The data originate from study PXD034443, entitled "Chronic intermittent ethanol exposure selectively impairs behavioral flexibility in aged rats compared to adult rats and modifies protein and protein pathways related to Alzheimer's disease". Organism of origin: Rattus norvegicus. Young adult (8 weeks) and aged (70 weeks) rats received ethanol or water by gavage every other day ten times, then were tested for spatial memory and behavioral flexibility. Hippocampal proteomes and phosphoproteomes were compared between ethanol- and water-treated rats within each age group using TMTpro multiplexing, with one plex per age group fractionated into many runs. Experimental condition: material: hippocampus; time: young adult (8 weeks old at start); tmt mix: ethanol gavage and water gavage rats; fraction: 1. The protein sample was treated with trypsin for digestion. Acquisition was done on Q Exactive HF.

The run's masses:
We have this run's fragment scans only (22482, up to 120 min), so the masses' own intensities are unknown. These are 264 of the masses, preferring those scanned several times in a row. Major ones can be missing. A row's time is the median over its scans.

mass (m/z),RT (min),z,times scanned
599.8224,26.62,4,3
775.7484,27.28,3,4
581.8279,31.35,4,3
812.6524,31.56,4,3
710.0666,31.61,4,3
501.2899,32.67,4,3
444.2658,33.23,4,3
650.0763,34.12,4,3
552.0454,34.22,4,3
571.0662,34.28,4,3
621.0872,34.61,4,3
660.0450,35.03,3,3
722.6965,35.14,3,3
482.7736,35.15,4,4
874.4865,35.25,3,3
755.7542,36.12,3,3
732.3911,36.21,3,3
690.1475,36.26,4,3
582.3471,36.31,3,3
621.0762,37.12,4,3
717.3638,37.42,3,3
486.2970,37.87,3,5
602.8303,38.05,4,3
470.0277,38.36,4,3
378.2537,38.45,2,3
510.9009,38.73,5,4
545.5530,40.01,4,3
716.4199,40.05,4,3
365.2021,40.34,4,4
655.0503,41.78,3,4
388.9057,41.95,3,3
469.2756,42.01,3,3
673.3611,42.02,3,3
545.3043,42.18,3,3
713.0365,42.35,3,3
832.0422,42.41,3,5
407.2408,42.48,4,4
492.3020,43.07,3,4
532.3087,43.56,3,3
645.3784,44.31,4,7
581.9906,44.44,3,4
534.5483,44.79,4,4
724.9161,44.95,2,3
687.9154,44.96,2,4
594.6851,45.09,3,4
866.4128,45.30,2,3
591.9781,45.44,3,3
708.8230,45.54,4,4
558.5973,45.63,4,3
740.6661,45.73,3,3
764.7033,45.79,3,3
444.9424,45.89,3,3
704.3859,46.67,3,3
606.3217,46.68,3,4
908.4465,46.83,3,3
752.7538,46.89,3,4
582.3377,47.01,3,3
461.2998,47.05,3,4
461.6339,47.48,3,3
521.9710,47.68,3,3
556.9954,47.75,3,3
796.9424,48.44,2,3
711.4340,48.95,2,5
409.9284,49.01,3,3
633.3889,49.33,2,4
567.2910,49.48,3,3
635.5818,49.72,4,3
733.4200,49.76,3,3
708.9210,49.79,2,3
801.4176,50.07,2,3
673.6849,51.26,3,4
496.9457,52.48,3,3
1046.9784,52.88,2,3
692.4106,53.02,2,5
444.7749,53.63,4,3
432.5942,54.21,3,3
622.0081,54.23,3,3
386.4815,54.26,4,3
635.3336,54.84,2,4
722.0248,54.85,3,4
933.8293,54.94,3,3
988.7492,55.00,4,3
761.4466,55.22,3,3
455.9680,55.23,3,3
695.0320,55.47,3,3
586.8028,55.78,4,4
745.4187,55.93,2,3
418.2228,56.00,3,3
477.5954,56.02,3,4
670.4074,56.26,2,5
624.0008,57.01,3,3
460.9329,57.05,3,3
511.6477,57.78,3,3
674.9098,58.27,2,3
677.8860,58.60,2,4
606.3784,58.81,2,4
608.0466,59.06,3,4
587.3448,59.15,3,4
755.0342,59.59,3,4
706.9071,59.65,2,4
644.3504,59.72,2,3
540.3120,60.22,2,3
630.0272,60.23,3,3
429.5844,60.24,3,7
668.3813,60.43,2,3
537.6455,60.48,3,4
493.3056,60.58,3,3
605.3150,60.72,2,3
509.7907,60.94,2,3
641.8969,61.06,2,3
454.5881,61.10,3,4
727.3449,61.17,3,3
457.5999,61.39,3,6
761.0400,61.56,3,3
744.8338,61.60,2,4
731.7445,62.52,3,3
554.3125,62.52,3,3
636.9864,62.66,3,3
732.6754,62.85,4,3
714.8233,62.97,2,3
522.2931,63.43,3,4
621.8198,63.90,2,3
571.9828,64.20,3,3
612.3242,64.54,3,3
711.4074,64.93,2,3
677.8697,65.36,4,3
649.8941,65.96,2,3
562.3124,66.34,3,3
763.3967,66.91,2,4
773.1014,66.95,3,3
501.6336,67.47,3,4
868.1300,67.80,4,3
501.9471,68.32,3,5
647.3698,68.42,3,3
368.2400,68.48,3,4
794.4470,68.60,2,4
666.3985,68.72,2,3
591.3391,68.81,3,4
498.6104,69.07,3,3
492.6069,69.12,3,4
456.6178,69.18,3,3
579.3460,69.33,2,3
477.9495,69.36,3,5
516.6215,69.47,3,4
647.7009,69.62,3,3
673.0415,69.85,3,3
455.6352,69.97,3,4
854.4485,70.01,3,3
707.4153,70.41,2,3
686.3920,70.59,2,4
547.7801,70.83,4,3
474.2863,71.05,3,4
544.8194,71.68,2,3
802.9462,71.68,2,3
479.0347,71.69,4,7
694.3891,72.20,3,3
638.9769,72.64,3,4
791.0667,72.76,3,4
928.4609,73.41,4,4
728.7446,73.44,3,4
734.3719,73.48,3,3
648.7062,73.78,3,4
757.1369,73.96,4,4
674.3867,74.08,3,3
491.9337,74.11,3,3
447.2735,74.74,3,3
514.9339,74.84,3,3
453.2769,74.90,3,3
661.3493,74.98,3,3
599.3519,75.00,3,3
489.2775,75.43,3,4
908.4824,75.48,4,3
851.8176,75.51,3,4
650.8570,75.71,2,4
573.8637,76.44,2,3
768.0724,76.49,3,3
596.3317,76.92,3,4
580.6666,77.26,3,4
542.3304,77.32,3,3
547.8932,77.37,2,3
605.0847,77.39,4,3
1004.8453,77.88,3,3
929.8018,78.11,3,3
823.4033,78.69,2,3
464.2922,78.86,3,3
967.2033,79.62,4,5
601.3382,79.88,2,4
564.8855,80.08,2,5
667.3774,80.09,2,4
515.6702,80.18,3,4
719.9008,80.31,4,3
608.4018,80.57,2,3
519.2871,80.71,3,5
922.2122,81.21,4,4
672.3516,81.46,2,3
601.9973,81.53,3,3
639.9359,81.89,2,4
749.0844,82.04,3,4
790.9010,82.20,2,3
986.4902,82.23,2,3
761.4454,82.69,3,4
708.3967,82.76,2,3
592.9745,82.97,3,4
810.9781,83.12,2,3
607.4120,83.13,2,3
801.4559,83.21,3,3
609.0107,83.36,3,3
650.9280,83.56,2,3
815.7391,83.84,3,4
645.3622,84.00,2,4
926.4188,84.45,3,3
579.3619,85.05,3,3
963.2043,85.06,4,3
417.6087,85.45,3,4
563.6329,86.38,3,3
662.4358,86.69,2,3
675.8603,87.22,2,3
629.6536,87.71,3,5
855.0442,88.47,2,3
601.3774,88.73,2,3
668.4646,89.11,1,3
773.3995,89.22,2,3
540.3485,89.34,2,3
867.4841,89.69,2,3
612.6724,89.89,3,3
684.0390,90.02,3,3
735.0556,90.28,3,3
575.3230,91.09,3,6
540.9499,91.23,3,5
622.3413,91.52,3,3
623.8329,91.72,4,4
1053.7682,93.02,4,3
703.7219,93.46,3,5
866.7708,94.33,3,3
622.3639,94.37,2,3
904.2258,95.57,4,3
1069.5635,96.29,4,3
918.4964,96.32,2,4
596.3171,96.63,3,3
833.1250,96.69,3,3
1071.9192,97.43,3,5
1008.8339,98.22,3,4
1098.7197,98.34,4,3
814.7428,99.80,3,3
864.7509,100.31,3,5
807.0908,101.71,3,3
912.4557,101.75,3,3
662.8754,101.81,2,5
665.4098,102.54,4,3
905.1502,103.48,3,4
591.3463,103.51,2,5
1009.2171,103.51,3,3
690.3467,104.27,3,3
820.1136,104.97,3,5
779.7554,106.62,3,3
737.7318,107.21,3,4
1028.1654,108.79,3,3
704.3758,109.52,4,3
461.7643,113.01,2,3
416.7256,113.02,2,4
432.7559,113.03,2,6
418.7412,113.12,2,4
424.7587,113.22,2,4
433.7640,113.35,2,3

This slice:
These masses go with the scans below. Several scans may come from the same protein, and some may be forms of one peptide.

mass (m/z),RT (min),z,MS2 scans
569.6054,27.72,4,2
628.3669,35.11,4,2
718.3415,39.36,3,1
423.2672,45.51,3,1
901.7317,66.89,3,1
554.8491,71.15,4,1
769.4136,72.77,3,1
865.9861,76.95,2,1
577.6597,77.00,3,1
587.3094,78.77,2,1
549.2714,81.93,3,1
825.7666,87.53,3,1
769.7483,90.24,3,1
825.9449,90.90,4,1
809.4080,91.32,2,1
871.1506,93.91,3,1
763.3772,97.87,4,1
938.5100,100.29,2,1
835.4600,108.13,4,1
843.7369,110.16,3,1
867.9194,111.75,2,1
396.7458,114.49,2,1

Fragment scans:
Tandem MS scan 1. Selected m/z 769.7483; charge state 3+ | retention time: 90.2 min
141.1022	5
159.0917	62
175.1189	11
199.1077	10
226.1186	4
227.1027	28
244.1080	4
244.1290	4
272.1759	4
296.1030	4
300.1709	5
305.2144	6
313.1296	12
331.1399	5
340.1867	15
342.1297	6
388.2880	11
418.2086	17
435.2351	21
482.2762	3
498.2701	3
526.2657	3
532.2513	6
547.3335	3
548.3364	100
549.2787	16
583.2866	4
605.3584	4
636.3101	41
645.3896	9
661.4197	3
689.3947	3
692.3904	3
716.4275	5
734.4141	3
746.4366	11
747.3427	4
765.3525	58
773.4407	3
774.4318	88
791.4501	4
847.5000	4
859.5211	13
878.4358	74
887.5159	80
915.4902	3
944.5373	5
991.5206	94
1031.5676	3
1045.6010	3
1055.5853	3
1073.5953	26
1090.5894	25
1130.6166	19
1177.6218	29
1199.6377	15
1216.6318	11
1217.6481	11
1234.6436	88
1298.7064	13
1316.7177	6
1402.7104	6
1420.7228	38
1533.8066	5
Top hit: K(+304.21)DPELWGSVLLESNPYR
Chance of being right: 0.99
Also possible: nothing close
Fragment annotation:
159.09 → immonium W
175.12 → y1
199.11 → int PE-CO
226.12 → int GSV-H2O
227.10 → int PE
244.11 → int WG
244.13 → int GSV
272.18 → int LW-CO
300.17 → int LW
305.21 → cleaved tag
313.13 → int WGS-H2O
331.14 → int WGS
340.19 → int PEL
342.13 → int DPE
418.21 → y3-NH3
435.24 → y3
526.27 → int PELW
532.25 → y4-NH3
548.34 → b2
549.28 → y4
583.29 → int PELWG
636.31 → y5
645.39 → b3
746.44 → a4
747.34 → y6-H2O
765.35 → y6
774.43 → b4
859.52 → a5
878.44 → y7
887.52 → b5
991.52 → y8
1045.60 → a6
1055.59 → b6-H2O
1073.60 → b6
1090.59 → y9
1130.62 → b7
1177.62 → y10
1199.64 → b8-H2O
1216.63 → y11-H2O
1217.65 → b8
1234.64 → y11
1298.71 → b9-H2O
1316.72 → b9
1402.71 → y12-H2O
1420.72 → y12
1533.81 → y13

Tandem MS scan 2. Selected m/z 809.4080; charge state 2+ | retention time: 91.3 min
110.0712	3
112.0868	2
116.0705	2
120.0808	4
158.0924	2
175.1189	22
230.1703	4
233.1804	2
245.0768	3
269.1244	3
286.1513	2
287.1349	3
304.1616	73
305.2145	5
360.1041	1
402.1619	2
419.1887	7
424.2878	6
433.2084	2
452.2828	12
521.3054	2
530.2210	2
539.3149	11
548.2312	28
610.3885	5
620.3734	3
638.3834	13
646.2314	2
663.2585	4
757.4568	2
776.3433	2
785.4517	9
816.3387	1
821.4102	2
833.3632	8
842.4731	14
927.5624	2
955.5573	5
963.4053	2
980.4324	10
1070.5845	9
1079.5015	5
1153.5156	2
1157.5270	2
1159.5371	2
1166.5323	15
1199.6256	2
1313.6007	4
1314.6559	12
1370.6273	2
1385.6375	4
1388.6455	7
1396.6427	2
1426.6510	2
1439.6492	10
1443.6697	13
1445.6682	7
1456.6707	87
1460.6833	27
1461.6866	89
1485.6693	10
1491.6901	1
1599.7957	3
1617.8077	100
Top hit: (+304.21)-FSVFGIDEDER
Chance of being right: 0.99
Also possible: nothing close
Fragment annotation:
112.09 → immonium R-NH3
120.08 → immonium F
158.09 → y1-NH3
175.12 → y1
245.08 → int DE
286.15 → y2-H2O
287.13 → y2-NH3
304.16 → y2
305.21 → cleaved tag
360.10 → int DED
402.16 → y3-NH3
419.19 → y3
424.29 → a1
433.21 → int FGID
452.28 → b1
521.31 → b2-H2O
530.22 → y4-H2O
539.31 → b2
548.23 → y4
610.39 → a3
620.37 → b3-H2O
638.38 → b3
646.23 → y5-NH3
663.26 → y5
757.46 → a4
776.34 → y6
785.45 → b4
816.34 → y7-NH3
833.36 → y7
842.47 → b5
927.56 → a6
955.56 → b6
963.41 → y8-NH3
980.43 → y8
1070.58 → b7
1079.50 → y9
1166.53 → y10
1199.63 → b8
1314.66 → b9
1617.81 → precursor

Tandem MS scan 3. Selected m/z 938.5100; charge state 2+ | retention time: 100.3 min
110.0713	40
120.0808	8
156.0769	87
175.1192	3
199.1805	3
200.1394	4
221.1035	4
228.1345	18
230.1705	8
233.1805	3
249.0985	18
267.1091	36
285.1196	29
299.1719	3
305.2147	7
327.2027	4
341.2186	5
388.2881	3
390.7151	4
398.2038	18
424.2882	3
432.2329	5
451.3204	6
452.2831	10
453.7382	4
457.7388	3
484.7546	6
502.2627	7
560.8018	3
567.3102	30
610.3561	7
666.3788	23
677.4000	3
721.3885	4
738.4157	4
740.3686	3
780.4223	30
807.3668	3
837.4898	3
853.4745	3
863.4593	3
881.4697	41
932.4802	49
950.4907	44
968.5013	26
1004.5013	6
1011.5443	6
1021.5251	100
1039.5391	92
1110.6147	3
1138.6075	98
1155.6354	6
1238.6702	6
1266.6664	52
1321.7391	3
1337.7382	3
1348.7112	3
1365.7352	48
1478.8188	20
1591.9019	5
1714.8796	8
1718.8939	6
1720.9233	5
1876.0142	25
Top hit: (+304.21)-FDVNTSAVQVLIEH
Chance of being right: 0.99
Also possible: nothing close
Fragment annotation:
110.07 → immonium H
120.08 → immonium F
156.08 → y1
200.14 → int VQ-CO
228.13 → int VQ
267.11 → y2-H2O
285.12 → y2
299.17 → int AVQ
305.21 → cleaved tag
327.20 → int VQV
341.22 → int QVL
398.20 → y3
424.29 → a1
452.28 → b1
567.31 → b2
610.36 → y5
666.38 → b3
721.39 → y6-NH3
738.42 → y6
780.42 → b4
837.49 → y7
853.47 → a5
863.46 → b5-H2O
881.47 → b5
950.49 → b6-H2O
968.50 → b6
1011.54 → a7
1021.53 → b7-H2O
1039.54 → b7
1110.61 → a8
1138.61 → b8
1238.67 → a9
1266.67 → b9
1337.74 → a10
1348.71 → b10-NH3
1365.74 → b10
1478.82 → b11
1591.90 → b12
1876.01 → precursor

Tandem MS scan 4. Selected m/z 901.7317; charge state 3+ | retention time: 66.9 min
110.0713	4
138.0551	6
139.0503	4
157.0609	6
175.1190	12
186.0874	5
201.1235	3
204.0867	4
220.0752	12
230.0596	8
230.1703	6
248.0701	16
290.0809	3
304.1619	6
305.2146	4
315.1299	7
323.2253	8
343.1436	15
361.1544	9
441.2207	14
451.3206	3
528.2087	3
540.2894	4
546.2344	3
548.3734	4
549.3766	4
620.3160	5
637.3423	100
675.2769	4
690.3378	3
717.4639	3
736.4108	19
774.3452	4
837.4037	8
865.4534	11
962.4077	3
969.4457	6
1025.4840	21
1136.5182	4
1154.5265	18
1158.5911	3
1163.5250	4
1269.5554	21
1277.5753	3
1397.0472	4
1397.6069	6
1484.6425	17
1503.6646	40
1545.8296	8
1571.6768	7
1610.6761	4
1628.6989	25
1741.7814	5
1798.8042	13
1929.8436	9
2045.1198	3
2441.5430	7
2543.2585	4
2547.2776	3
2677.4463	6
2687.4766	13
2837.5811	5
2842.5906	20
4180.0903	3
Top hit: C(+57.02)SLGQEVMGIGSSQDEC(+57.02)EVPVHER
Chance of being right: 0.99
Also possible: nothing close
Fragment annotation:
110.07 → immonium H
175.12 → y1
186.09 → int GQ
201.12 → int SL
220.08 → a2
230.06 → b2-H2O
248.07 → b2
290.08 → int EC(+57.02)
304.16 → y2
315.13 → int GQE
343.14 → b3-H2O
361.15 → b3
441.22 → y3
540.29 → y4
546.23 → b5
620.32 → y5-NH3
637.34 → y5
675.28 → b6
736.41 → y6
774.35 → b7
865.45 → y7
962.41 → b9
1025.48 → y8
1136.52 → y9-H2O
1154.53 → y9
1269.56 → y10
1397.61 → y11
1484.64 → y12
1571.68 → y13
1610.68 → y14-H2O
1628.70 → y14
1741.78 → y15
1798.80 → y16
1929.84 → y17

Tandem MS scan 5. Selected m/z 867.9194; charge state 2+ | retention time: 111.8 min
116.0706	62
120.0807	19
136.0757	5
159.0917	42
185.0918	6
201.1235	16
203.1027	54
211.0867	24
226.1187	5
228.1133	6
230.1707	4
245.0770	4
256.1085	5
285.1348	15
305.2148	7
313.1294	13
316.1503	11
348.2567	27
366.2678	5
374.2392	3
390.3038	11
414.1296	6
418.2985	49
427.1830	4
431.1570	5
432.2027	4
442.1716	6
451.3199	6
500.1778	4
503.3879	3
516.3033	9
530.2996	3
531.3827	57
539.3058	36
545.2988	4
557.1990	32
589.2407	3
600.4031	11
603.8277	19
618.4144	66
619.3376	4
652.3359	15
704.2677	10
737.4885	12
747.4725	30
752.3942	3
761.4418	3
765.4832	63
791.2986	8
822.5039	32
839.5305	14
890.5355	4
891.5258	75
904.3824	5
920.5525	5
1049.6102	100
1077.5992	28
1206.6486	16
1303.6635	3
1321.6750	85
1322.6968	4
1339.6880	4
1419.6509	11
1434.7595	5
Top hit: (+304.21)-ILSFGS(+79.97)WEDLSP
Chance of being right: 0.99
Also possible: nothing close
Fragment annotation:
116.07 → y1
120.08 → immonium F
159.09 → immonium W
185.09 → y2-H2O
201.12 → int LS
203.10 → y2
245.08 → int ED
305.21 → cleaved tag
316.15 → int DLS
390.30 → a1
418.30 → b1
431.16 → int WED
503.39 → a2
531.38 → b2
600.40 → b3-H2O
618.41 → b3
737.49 → a4
747.47 → b4-H2O
765.48 → b4
822.50 → b5
891.53 → b6-H3PO4
1077.60 → b7-H3PO4
1206.65 → b8-H3PO4
1321.68 → b9-H3PO4
1419.65 → b9
1434.76 → b10-H3PO4

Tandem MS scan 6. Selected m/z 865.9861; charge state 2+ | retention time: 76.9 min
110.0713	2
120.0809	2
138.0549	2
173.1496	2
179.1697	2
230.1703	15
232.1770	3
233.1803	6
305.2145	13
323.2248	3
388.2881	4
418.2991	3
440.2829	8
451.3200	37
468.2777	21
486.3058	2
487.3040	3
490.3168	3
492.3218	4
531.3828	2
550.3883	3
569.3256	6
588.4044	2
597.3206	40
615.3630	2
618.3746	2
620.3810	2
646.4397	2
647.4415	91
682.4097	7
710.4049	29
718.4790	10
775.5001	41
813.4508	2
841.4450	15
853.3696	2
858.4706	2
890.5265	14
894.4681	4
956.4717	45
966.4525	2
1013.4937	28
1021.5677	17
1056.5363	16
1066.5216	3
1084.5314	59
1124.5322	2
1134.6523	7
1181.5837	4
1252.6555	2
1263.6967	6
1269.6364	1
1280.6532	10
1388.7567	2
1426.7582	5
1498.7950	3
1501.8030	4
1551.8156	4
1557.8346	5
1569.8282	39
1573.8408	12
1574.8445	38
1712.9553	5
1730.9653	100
Top hit: (+304.21)-YEIMDGAPVK(+304.21)
Chance of being right: 0.99
Also possible: nothing close
Fragment annotation:
305.21 → cleaved tag
440.28 → a1
451.32 → y1
468.28 → b1
550.39 → y2
569.33 → a2
597.32 → b2
647.44 → y3
682.41 → a3
710.40 → b3
718.48 → y4
775.50 → y5
813.45 → a4
841.45 → b4
890.53 → y6
956.47 → b5
1013.49 → b6
1021.57 → y7
1056.54 → a7
1066.52 → b7-H2O
1084.53 → b7
1134.65 → y8
1181.58 → b8
1252.66 → a9
1263.70 → y9
1280.65 → b9
1730.97 → precursor

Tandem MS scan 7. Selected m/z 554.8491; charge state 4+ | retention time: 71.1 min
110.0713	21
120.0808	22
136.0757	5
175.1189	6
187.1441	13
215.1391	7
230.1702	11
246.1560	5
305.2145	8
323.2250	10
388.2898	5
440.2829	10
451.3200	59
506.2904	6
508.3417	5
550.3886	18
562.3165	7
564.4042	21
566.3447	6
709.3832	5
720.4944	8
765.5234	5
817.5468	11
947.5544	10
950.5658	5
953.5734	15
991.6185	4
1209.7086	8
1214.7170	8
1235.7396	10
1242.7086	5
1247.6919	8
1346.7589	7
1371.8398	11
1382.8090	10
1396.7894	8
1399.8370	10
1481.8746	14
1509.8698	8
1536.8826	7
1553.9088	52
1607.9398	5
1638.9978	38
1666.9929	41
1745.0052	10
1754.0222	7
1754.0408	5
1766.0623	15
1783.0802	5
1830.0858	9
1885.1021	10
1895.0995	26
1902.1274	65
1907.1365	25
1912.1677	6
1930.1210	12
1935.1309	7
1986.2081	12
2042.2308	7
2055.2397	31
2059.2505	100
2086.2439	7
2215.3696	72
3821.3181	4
Top hit: (+304.21)-K(+304.21)DRPFFPGLVK(+304.21)
Chance of being right: 0.98
Also possible: nothing close
Fragment annotation:
120.08 → immonium F
305.21 → cleaved tag
451.32 → y1
550.39 → y2
720.49 → y4
817.55 → y5
991.62 → b3-NH3
1235.74 → b5-NH3
1371.84 → a6
1382.81 → b6-NH3
1399.84 → b6
1536.88 → b8-NH3
1553.91 → b8
1639.00 → a9
1666.99 → b9
1766.06 → b10

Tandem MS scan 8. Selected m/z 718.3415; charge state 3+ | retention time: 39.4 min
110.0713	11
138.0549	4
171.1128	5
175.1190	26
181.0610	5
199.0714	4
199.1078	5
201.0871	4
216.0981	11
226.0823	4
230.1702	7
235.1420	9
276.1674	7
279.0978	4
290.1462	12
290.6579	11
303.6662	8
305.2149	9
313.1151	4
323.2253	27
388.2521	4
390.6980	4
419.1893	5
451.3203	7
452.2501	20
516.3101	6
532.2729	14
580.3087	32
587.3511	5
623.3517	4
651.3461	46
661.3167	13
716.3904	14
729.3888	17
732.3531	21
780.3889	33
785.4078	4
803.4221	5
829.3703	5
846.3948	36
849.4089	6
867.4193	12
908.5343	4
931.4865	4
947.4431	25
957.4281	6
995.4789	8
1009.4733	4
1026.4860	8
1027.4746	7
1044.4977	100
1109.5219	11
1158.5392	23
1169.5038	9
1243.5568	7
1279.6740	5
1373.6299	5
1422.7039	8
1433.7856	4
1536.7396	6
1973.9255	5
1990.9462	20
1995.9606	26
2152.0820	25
Top hit: (+304.21)-M(+15.99)QAESQNPTNAELEDR
Chance of being right: 0.99
Also possible: nothing close
Fragment annotation:
171.11 → int PT-CO
175.12 → y1
199.11 → int PT
201.09 → int AE
216.10 → int SQ
290.15 → y2
305.21 → cleaved tag
419.19 → y3
452.25 → b1
516.31 → b2-CH4SO
532.27 → y4
580.31 → b2
587.35 → b3-CH4SO
623.35 → a3
651.35 → b3
661.32 → y5
716.39 → b4-CH4SO
732.35 → y6
780.39 → b4
803.42 → b5-CH4SO
829.37 → y7-NH3
846.39 → y7
849.41 → b5-H2O
867.42 → b5
931.49 → b6-CH4SO
947.44 → y8
995.48 → b6
1026.49 → y9-H2O
1027.47 → y9-NH3
1044.50 → y9
1109.52 → b7
1158.54 → y10
1373.63 → y12

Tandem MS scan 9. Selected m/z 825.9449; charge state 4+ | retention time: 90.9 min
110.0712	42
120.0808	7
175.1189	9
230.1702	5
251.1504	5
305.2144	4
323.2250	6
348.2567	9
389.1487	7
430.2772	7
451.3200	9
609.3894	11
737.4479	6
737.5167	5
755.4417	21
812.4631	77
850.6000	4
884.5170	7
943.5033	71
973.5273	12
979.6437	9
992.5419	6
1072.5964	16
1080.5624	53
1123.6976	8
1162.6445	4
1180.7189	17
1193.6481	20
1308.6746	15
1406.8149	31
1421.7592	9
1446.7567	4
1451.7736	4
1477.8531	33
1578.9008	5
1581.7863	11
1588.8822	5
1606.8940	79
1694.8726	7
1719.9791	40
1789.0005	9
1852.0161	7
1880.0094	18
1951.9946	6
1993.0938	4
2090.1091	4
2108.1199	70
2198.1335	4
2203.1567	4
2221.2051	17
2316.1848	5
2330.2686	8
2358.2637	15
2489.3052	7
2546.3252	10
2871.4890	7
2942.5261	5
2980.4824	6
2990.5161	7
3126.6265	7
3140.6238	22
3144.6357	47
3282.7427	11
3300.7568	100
Top hit: (+304.21)-K(+304.21)LEGSGPEAELC(+57.02)LDLHMGPVEALAR
Chance of being right: 0.99
Also possible: nothing close
Fragment annotation:
110.07 → immonium H
175.12 → y1
251.15 → int LH
305.21 → cleaved tag
389.15 → int C(+57.02)LD
430.28 → y4
737.52 → b1
755.44 → y7
812.46 → y8
850.60 → b2
943.50 → y9
979.64 → b3
1080.56 → y10
1123.70 → b5
1180.72 → b6
1193.65 → y11
1308.67 → y12
1406.81 → b8
1421.76 → y13
1477.85 → b9
1578.90 → a10
1581.79 → y14
1588.88 → b10-H2O
1606.89 → b10
1694.87 → y15
1719.98 → b11
1852.02 → a12
1880.01 → b12
1993.09 → b13
2090.11 → b14-H2O
2108.12 → b14
2221.21 → b15
2330.27 → a16
2358.26 → b16
2489.31 → b17
2546.33 → b18
2871.49 → b21
2942.53 → b22
3126.63 → b24
3300.76 → precursor

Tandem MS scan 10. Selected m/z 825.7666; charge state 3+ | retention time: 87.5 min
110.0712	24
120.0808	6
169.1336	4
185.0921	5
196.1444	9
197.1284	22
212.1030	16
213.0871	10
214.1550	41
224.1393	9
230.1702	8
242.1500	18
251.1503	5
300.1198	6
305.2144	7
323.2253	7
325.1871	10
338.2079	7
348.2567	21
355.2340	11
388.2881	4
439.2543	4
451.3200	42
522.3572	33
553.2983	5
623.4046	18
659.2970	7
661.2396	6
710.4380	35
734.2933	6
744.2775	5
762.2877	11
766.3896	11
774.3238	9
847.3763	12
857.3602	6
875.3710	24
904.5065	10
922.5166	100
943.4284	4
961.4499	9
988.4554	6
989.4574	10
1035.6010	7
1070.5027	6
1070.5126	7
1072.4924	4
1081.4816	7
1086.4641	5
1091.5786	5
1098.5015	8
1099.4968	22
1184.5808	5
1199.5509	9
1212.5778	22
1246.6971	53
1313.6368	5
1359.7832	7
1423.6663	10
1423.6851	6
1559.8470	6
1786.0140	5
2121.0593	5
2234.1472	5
Top hit: QLLTDFC(+57.02)THLPNLPDSTAK(+304.21)
Chance of being right: 0.99
Also possible: nothing close
Fragment annotation:
110.07 → immonium H
120.08 → immonium F
185.09 → int PD-CO
212.10 → int PN
213.09 → int PD
214.16 → a2
224.14 → b2-H2O
242.15 → b2
251.15 → int HL
300.12 → int PDS
305.21 → cleaved tag
325.19 → int LPN
338.21 → b3-NH3
355.23 → b3
439.25 → b4-NH3
451.32 → y1
522.36 → y2
553.30 → b5-H2O
623.40 → y3
710.44 → y4
904.51 → y6-H2O
922.52 → y6
961.45 → b8-H2O
1035.60 → y7
1098.50 → b9-H2O
1099.50 → b9-NH3
1212.58 → b10-NH3
1246.70 → y9
1359.78 → y10
1423.67 → b12-NH3
2121.06 → y16
2234.15 → y17

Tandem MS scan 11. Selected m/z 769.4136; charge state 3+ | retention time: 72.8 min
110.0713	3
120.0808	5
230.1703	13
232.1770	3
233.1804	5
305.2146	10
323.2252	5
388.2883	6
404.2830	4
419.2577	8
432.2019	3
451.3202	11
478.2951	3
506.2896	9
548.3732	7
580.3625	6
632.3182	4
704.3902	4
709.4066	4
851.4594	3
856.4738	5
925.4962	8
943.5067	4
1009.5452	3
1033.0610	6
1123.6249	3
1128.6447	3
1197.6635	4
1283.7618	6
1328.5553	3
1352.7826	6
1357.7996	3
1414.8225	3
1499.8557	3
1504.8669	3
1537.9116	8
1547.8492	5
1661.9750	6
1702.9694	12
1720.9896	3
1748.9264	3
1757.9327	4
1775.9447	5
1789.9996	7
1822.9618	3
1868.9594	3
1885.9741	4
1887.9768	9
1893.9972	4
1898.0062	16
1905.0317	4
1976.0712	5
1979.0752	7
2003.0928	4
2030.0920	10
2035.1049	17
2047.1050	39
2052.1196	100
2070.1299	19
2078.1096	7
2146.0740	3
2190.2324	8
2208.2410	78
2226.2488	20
Top hit: (+304.21)-NSPTFK(+304.21)S(+79.97)FEEK(+304.21)
Chance of being right: 0.99
Also possible: nothing close
Fragment annotation:
120.08 → immonium F
305.21 → cleaved tag
419.26 → b1
451.32 → y1
478.30 → a2
506.29 → b2
580.36 → y2
704.39 → b4
709.41 → y3
851.46 → b5
856.47 → y4
925.50 → y5-H3PO4
1283.76 → b6
1352.78 → b7-H3PO4
1357.80 → y6-H3PO4
1499.86 → b8-H3PO4
1504.87 → y7-H3PO4
1702.97 → y9-H3PO4
1757.93 → b10-H3PO4
1790.00 → y10-H3PO4
1887.98 → y10

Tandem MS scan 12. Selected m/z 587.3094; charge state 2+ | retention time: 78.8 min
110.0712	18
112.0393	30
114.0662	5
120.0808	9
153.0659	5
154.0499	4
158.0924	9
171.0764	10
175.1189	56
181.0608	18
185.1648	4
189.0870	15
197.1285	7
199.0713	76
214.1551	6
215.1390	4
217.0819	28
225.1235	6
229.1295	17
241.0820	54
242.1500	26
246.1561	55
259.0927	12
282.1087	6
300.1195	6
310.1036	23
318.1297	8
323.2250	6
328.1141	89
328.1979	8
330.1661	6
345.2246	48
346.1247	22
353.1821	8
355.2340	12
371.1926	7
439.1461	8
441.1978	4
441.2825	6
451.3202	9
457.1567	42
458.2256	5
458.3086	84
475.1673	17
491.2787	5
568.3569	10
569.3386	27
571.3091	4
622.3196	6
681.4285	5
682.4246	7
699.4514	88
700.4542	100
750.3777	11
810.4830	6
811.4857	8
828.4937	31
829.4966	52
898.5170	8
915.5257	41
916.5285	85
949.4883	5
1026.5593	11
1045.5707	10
Top hit: (+42.01)-SESELQLVAR
Chance of being right: 0.99
Also possible: nothing close
Fragment annotation:
158.09 → y1-NH3
175.12 → y1
189.09 → int ES-CO
199.07 → int ES-H2O
214.16 → int LQ-CO
217.08 → int ES
229.13 → y2-NH3
241.08 → b2-H2O
242.15 → int LQ
246.16 → y2
259.09 → b2
318.13 → a3
328.11 → b3-H2O
328.20 → y3-NH3
330.17 → int SEL
345.22 → y3
346.12 → b3
353.18 → int ELQ-H2O
355.23 → int LQL
371.19 → int ELQ
441.28 → y4-NH3
457.16 → b4-H2O
458.23 → int SELQ
458.31 → y4
475.17 → b4
569.34 → y5-NH3
682.42 → y6-NH3
699.45 → y6
810.48 → y7-H2O
828.49 → y7
915.53 → y8
1026.56 → y9-H2O

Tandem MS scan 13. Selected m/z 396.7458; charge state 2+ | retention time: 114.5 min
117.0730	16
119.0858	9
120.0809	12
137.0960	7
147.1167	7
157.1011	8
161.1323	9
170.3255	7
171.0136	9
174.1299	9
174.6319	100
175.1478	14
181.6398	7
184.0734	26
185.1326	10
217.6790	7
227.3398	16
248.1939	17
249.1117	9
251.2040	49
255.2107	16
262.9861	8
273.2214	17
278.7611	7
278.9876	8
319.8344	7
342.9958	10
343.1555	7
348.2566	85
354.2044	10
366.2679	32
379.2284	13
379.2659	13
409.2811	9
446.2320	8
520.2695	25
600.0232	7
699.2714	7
Top hit: unknown

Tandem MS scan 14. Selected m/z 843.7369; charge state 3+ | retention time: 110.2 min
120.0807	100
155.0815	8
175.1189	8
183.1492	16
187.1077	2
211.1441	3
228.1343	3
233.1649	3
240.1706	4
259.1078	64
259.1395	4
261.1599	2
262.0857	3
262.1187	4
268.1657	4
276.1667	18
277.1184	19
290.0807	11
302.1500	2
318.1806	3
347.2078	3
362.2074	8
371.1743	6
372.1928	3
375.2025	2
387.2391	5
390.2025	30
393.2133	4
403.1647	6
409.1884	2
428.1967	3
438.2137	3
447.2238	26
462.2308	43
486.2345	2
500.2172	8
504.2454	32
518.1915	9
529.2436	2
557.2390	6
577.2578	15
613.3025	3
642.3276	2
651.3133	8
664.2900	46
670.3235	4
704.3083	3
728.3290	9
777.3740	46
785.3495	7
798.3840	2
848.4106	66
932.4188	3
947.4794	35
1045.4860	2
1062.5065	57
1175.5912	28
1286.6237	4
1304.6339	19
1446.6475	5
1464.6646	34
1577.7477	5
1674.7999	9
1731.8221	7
Top hit: (+42.01)-SFLGGFFGPIC(+57.02)EIDVALSDGETR
Chance of being right: 0.99
Also possible: nothing close
Fragment annotation:
120.08 → immonium F
155.08 → int GP
175.12 → y1
183.15 → int PI-CO
211.14 → int PI
228.13 → int LGG
233.16 → int FL-CO
259.11 → b2-H2O
259.14 → y2-NH3
261.16 → int FL
262.09 → int C(+57.02)E-CO
262.12 → int GGF
268.17 → int GPI
276.17 → y2
277.12 → b2
290.08 → int C(+57.02)E
302.15 → int FGP
318.18 → int FLG
362.21 → a3
371.17 → int PIC(+57.02)
372.19 → b3-H2O
375.20 → int FLGG
390.20 → b3
403.16 → int IC(+57.02)E
409.19 → int GGFF
428.20 → int GPIC(+57.02)
447.22 → b4
462.23 → y4
486.23 → b5-H2O
500.22 → int PIC(+57.02)E
504.25 → b5
518.19 → int C(+57.02)EID
577.26 → y5
613.30 → int PIC(+57.02)EI
651.31 → b6
664.29 → y6
728.33 → int PIC(+57.02)EID
777.37 → y7
798.38 → b7
848.41 → y8
947.48 → y9
1045.49 → y10-NH3
1062.51 → y10
1175.59 → y11
1286.62 → y12-H2O
1304.63 → y12
1446.65 → y13-H2O
1464.66 → y13
1577.75 → y14
1674.80 → y15
1731.82 → y16

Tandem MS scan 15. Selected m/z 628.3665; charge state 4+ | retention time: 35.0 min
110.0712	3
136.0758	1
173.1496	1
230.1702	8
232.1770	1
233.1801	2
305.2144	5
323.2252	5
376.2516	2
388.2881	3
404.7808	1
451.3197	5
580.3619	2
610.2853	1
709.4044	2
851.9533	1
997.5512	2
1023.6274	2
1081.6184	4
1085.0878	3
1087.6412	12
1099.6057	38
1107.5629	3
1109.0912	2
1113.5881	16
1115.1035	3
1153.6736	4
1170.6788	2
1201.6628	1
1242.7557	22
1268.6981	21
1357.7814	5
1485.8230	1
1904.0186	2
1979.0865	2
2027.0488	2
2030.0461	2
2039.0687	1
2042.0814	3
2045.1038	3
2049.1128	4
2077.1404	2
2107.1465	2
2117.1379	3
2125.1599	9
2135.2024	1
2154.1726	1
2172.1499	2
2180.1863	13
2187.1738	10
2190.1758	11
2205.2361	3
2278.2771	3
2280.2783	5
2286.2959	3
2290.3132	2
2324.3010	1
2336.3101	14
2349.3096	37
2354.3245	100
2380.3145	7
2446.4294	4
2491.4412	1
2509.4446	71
Top hit: (+304.21)-AK(+304.21)SEEN(+0.98)TK(+304.21)EEK(+304.21)
Chance of being right: 0.90
Also possible: nothing close
Fragment annotation:
305.21 → cleaved tag
376.25 → b1
404.78 → b2++
451.32 → y1
580.36 → y2
709.40 → y3
851.95 → y9++
1153.67 → b5
1242.76 → y5
1268.70 → b6
1357.78 → y6
2135.20 → y10

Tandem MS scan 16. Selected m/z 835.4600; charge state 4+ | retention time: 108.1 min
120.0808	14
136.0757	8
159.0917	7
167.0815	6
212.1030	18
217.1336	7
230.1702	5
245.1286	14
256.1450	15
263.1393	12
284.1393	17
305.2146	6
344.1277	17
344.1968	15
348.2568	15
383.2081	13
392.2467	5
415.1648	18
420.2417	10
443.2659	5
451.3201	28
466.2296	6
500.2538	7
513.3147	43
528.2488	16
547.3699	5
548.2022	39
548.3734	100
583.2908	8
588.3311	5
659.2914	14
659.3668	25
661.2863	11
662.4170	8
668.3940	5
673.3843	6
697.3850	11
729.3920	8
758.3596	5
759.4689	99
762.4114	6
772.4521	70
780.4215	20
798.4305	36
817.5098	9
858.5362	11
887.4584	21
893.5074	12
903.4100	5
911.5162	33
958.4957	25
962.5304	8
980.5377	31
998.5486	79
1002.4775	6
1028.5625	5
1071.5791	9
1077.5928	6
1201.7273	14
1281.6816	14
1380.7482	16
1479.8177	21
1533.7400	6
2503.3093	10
Top hit: (+304.21)-SFGTTISPWVVPMDALMPFVVPNPK(+304.21)
Chance of being right: 0.99
Also possible: nothing close
Fragment annotation:
120.08 → immonium F
159.09 → immonium W
212.10 → int PN
217.13 → int PF-CO
245.13 → int PF
256.15 → int PW-CO
284.14 → int PW
305.21 → cleaved tag
344.13 → int PMD
344.20 → int PFV
383.21 → int PWV
392.25 → b1
415.16 → int PMDA
443.27 → int PFVV
451.32 → y1
528.25 → int PMDAL
548.37 → y2
659.29 → int PMDALM
662.42 → y3
697.39 → b4
759.47 → y4
780.42 → b5-H2O
798.43 → b5
858.54 → y5
893.51 → b6-H2O
911.52 → b6
980.54 → b7-H2O
998.55 → b7
1077.59 → b8-H2O
1201.73 → y8
1281.68 → b9
1380.75 → b10
1479.82 → b11

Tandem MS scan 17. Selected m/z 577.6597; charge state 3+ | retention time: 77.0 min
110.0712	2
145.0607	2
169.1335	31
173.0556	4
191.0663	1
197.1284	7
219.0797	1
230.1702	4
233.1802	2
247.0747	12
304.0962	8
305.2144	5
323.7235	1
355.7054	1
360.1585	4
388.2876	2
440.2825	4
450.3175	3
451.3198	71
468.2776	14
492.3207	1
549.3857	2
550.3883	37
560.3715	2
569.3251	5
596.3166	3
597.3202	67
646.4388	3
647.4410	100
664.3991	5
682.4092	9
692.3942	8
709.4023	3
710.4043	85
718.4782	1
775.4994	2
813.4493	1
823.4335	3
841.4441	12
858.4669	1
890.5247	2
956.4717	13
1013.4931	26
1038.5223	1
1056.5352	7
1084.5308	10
Same neutral mass as scan 6, at another charge and at about the same time. Shared peaks include that scan's b6, b7, y1, y2, y3, y4, y5 and y6.
Top hit: (+304.21)-YEIMDGAPVK(+304.21)
Chance of being right: 0.99
Also possible: nothing close
Fragment annotation:
145.06 → int DG-CO
169.13 → int PV-CO
173.06 → int DG
197.13 → int PV
219.08 → int MD-CO
247.07 → int MD
304.10 → int MDG
305.21 → cleaved tag
360.16 → int IMD
440.28 → a1
451.32 → y1
468.28 → b1
550.39 → y2
569.33 → a2
597.32 → b2
647.44 → y3
682.41 → a3
692.39 → b3-H2O
710.40 → b3
718.48 → y4
775.50 → y5
813.45 → a4
823.43 → b4-H2O
841.44 → b4
890.52 → y6
956.47 → b5
1013.49 → b6
1056.54 → a7
1084.53 → b7

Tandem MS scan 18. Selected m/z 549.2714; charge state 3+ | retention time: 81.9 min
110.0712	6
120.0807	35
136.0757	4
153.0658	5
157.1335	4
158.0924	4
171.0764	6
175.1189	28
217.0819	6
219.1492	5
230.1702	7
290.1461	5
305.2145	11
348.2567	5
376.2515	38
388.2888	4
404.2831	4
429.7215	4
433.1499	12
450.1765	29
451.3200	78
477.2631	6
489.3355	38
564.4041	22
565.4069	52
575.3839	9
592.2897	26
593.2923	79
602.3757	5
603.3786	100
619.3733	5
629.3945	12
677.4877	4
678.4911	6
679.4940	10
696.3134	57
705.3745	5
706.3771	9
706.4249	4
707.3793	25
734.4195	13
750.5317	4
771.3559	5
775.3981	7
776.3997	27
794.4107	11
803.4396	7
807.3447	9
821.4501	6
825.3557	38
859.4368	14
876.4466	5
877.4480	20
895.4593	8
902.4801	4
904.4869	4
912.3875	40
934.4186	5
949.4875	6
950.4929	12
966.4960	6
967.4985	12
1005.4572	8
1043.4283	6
Top hit: (+304.21)-ALNMSEFVC(+57.02)DR
Chance of being right: 0.99
Also possible: nothing close
Fragment annotation:
120.08 → immonium F
158.09 → y1-NH3
175.12 → y1
217.08 → int SE
290.15 → y2
305.21 → cleaved tag
348.26 → a1
376.25 → b1
433.15 → y3-NH3
450.18 → y3
489.34 → b2
575.38 → a3
603.38 → b3
696.31 → y5
706.42 → a4
734.42 → b4
803.44 → b5-H2O
807.34 → y6-H2O
821.45 → b5
825.36 → y6
912.39 → y7
950.49 → b6
1043.43 → y8

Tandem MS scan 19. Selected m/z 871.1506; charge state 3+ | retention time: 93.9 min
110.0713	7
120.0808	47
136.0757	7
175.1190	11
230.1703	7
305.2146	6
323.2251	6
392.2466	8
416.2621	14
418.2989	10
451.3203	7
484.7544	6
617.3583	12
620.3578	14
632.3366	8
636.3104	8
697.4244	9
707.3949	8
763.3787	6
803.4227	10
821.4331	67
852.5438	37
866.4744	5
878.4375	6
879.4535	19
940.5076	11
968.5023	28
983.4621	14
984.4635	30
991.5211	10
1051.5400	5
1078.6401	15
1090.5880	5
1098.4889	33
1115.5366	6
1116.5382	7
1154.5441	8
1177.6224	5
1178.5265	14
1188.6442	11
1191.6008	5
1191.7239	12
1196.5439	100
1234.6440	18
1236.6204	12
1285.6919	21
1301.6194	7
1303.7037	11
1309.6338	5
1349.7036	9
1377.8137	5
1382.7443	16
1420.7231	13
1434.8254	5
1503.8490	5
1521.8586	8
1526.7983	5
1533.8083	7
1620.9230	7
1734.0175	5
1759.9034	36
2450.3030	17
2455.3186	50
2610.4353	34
Compared with scan 1, this peptide measures about 304.21 Da heavier. Recurring here: scan 1's y5, y7, y8, y9, y10, y11, y12 and y13. Moved by the same mass: scan 1's b2 to 852.54, b4 to 1078.64, b5 to 1191.72, b6 to 1377.81, b7 to 1434.83.
Top hit: (+304.21)-K(+304.21)DPELWGSVLLESNPYR
Chance of being right: 0.99
Also possible: nothing close
Fragment annotation:
136.08 → immonium Y
175.12 → y1
305.21 → cleaved tag
636.31 → y5
852.54 → b2
878.44 → y7
991.52 → y8
1078.64 → b4
1090.59 → y9
1177.62 → y10
1191.72 → b5
1234.64 → y11
1377.81 → b6
1420.72 → y12
1434.83 → b7
1503.85 → b8-H2O
1521.86 → b8
1533.81 → y13
1620.92 → b9
1734.02 → b10
1759.90 → y15

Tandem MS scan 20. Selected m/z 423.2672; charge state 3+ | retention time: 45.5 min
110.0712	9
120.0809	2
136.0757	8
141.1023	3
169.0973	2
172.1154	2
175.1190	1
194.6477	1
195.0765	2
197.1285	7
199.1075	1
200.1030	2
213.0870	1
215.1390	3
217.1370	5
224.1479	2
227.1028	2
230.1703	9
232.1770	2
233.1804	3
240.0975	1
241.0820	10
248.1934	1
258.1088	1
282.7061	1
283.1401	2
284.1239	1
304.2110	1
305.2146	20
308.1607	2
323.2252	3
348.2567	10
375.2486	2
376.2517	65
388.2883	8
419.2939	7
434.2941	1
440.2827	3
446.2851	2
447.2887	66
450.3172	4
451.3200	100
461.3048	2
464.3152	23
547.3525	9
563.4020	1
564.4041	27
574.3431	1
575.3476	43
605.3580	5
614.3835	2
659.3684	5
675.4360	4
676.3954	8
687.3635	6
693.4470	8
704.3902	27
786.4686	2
Top hit: (+304.21)-AAGAELK(+304.21)
Chance of being right: 0.95
Also possible: nothing close
Fragment annotation:
200.10 → int AGA
240.10 → int GAE-H2O
258.11 → int GAE
282.71 → y2++
305.21 → cleaved tag
348.26 → a1
376.25 → b1
419.29 → a2
434.29 → y1-NH3
447.29 → b2
451.32 → y1
547.35 → a4
564.40 → y2
575.35 → b4
675.44 → y3-H2O
676.40 → a5
693.45 → y3
704.39 → b5

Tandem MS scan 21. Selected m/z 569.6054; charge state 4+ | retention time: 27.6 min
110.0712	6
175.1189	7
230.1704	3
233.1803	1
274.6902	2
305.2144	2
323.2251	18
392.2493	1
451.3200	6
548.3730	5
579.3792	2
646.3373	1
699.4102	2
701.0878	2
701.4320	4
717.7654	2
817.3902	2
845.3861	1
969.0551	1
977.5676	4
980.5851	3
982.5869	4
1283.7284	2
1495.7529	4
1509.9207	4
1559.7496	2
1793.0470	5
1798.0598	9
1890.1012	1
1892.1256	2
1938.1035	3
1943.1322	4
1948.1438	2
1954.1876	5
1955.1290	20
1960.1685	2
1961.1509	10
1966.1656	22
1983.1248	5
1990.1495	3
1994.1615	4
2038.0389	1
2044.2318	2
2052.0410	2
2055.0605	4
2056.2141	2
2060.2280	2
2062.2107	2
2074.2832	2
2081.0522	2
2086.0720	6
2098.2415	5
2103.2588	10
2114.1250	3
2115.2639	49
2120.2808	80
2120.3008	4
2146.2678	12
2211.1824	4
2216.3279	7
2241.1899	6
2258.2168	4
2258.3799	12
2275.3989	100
Top hit: none found

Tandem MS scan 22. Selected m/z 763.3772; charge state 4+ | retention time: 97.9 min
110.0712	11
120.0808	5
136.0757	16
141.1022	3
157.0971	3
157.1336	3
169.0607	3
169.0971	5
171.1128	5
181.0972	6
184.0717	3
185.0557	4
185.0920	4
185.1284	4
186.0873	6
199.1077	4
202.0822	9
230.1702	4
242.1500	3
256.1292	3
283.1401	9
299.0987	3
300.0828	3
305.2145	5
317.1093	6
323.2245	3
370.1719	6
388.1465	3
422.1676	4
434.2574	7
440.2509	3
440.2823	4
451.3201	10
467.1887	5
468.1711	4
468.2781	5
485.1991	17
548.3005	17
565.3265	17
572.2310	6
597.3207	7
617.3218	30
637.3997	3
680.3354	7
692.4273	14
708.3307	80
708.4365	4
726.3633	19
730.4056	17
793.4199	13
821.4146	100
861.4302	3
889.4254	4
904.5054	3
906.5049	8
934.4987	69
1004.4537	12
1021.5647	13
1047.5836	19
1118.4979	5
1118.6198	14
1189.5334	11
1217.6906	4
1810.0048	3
Top hit: (+304.21)-YEEYDNAIITMMNHPTDAWK(+304.21)
Chance of being right: 0.99
Also possible: nothing close
Fragment annotation:
110.07 → immonium H
136.08 → immonium Y
305.21 → cleaved tag
440.28 → a1
451.32 → y1
468.28 → b1
597.32 → b2
637.40 → y2
708.44 → y3
726.36 → b3
861.43 → a4
889.43 → b4
906.50 → y5-H2O
1004.45 → b5
1021.56 → y6
1118.50 → b6
1189.53 → b7

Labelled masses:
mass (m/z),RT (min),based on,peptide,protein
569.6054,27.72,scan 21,no label,-
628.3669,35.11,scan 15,(+304.21)-AK(+304.21)SEEN(+0.98)TK(+304.21)EEK(+304.21),St13
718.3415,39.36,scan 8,(+304.21)-M(+15.99)QAESQNPTNAELEDR,Tnks1bp1
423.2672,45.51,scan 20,(+304.21)-AAGAELK(+304.21),Tnks1bp1
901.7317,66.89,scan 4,C(+57.02)SLGQEVMGIGSSQDEC(+57.02)EVPVHER,Tnks1bp1
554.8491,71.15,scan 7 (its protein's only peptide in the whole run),(+304.21)-K(+304.21)DRPFFPGLVK(+304.21),Nme2 (rests on one peptide)
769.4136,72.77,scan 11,(+304.21)-NSPTFK(+304.21)S(+79.97)FEEK(+304.21),Tpd52
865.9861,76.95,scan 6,(+304.21)-YEIMDGAPVK(+304.21),Vps26a
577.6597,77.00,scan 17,(+304.21)-YEIMDGAPVK(+304.21),Vps26a
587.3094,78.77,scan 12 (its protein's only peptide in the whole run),(+42.01)-SESELQLVAR,Aprt (rests on one peptide)
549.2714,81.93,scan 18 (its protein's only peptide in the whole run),(+304.21)-ALNMSEFVC(+57.02)DR,Usp4 (rests on one peptide)
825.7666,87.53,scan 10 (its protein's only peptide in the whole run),QLLTDFC(+57.02)THLPNLPDSTAK(+304.21),Cops4 (rests on one peptide)
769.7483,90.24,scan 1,K(+304.21)DPELWGSVLLESNPYR,Cltc
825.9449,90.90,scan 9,(+304.21)-K(+304.21)LEGSGPEAELC(+57.02)LDLHMGPVEALAR,Wdr91
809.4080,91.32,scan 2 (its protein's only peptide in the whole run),(+304.21)-FSVFGIDEDER,Syt12 (rests on one peptide)
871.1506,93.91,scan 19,(+304.21)-K(+304.21)DPELWGSVLLESNPYR,Cltc
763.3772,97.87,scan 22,(+304.21)-YEEYDNAIITMMNHPTDAWK(+304.21),Cltc
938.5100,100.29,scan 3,(+304.21)-FDVNTSAVQVLIEH,Cltc
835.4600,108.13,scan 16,(+304.21)-SFGTTISPWVVPMDALMPFVVPNPK(+304.21),Fah
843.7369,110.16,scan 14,(+42.01)-SFLGGFFGPIC(+57.02)EIDVALSDGETR,Vps26a
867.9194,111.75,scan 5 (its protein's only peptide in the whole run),(+304.21)-ILSFGS(+79.97)WEDLSP,Fbxo6 (rests on one peptide)
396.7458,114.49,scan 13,no label,-

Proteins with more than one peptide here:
- Scans 1, 3, 19 and 22: 3 peptides of Clathrin heavy chain 1 (Cltc, P11442). These scans cover residues 951-967, 1075-1088 and 1368-1387 of its 1675 residues.
- Scans 4, 8 and 20: 3 peptides of Tankyrase 1 binding protein 1 (Tnks1bp1, D3ZF26). These scans cover residues 697-703, 789-812 and 1051-1066 of its 1705 residues.
- Scans 6, 14 and 17: 2 peptides of Vacuolar protein sorting-associated protein 26A (Vps26a, Q6AY86). These scans cover residues 2-24 and 233-242 of its 327 residues.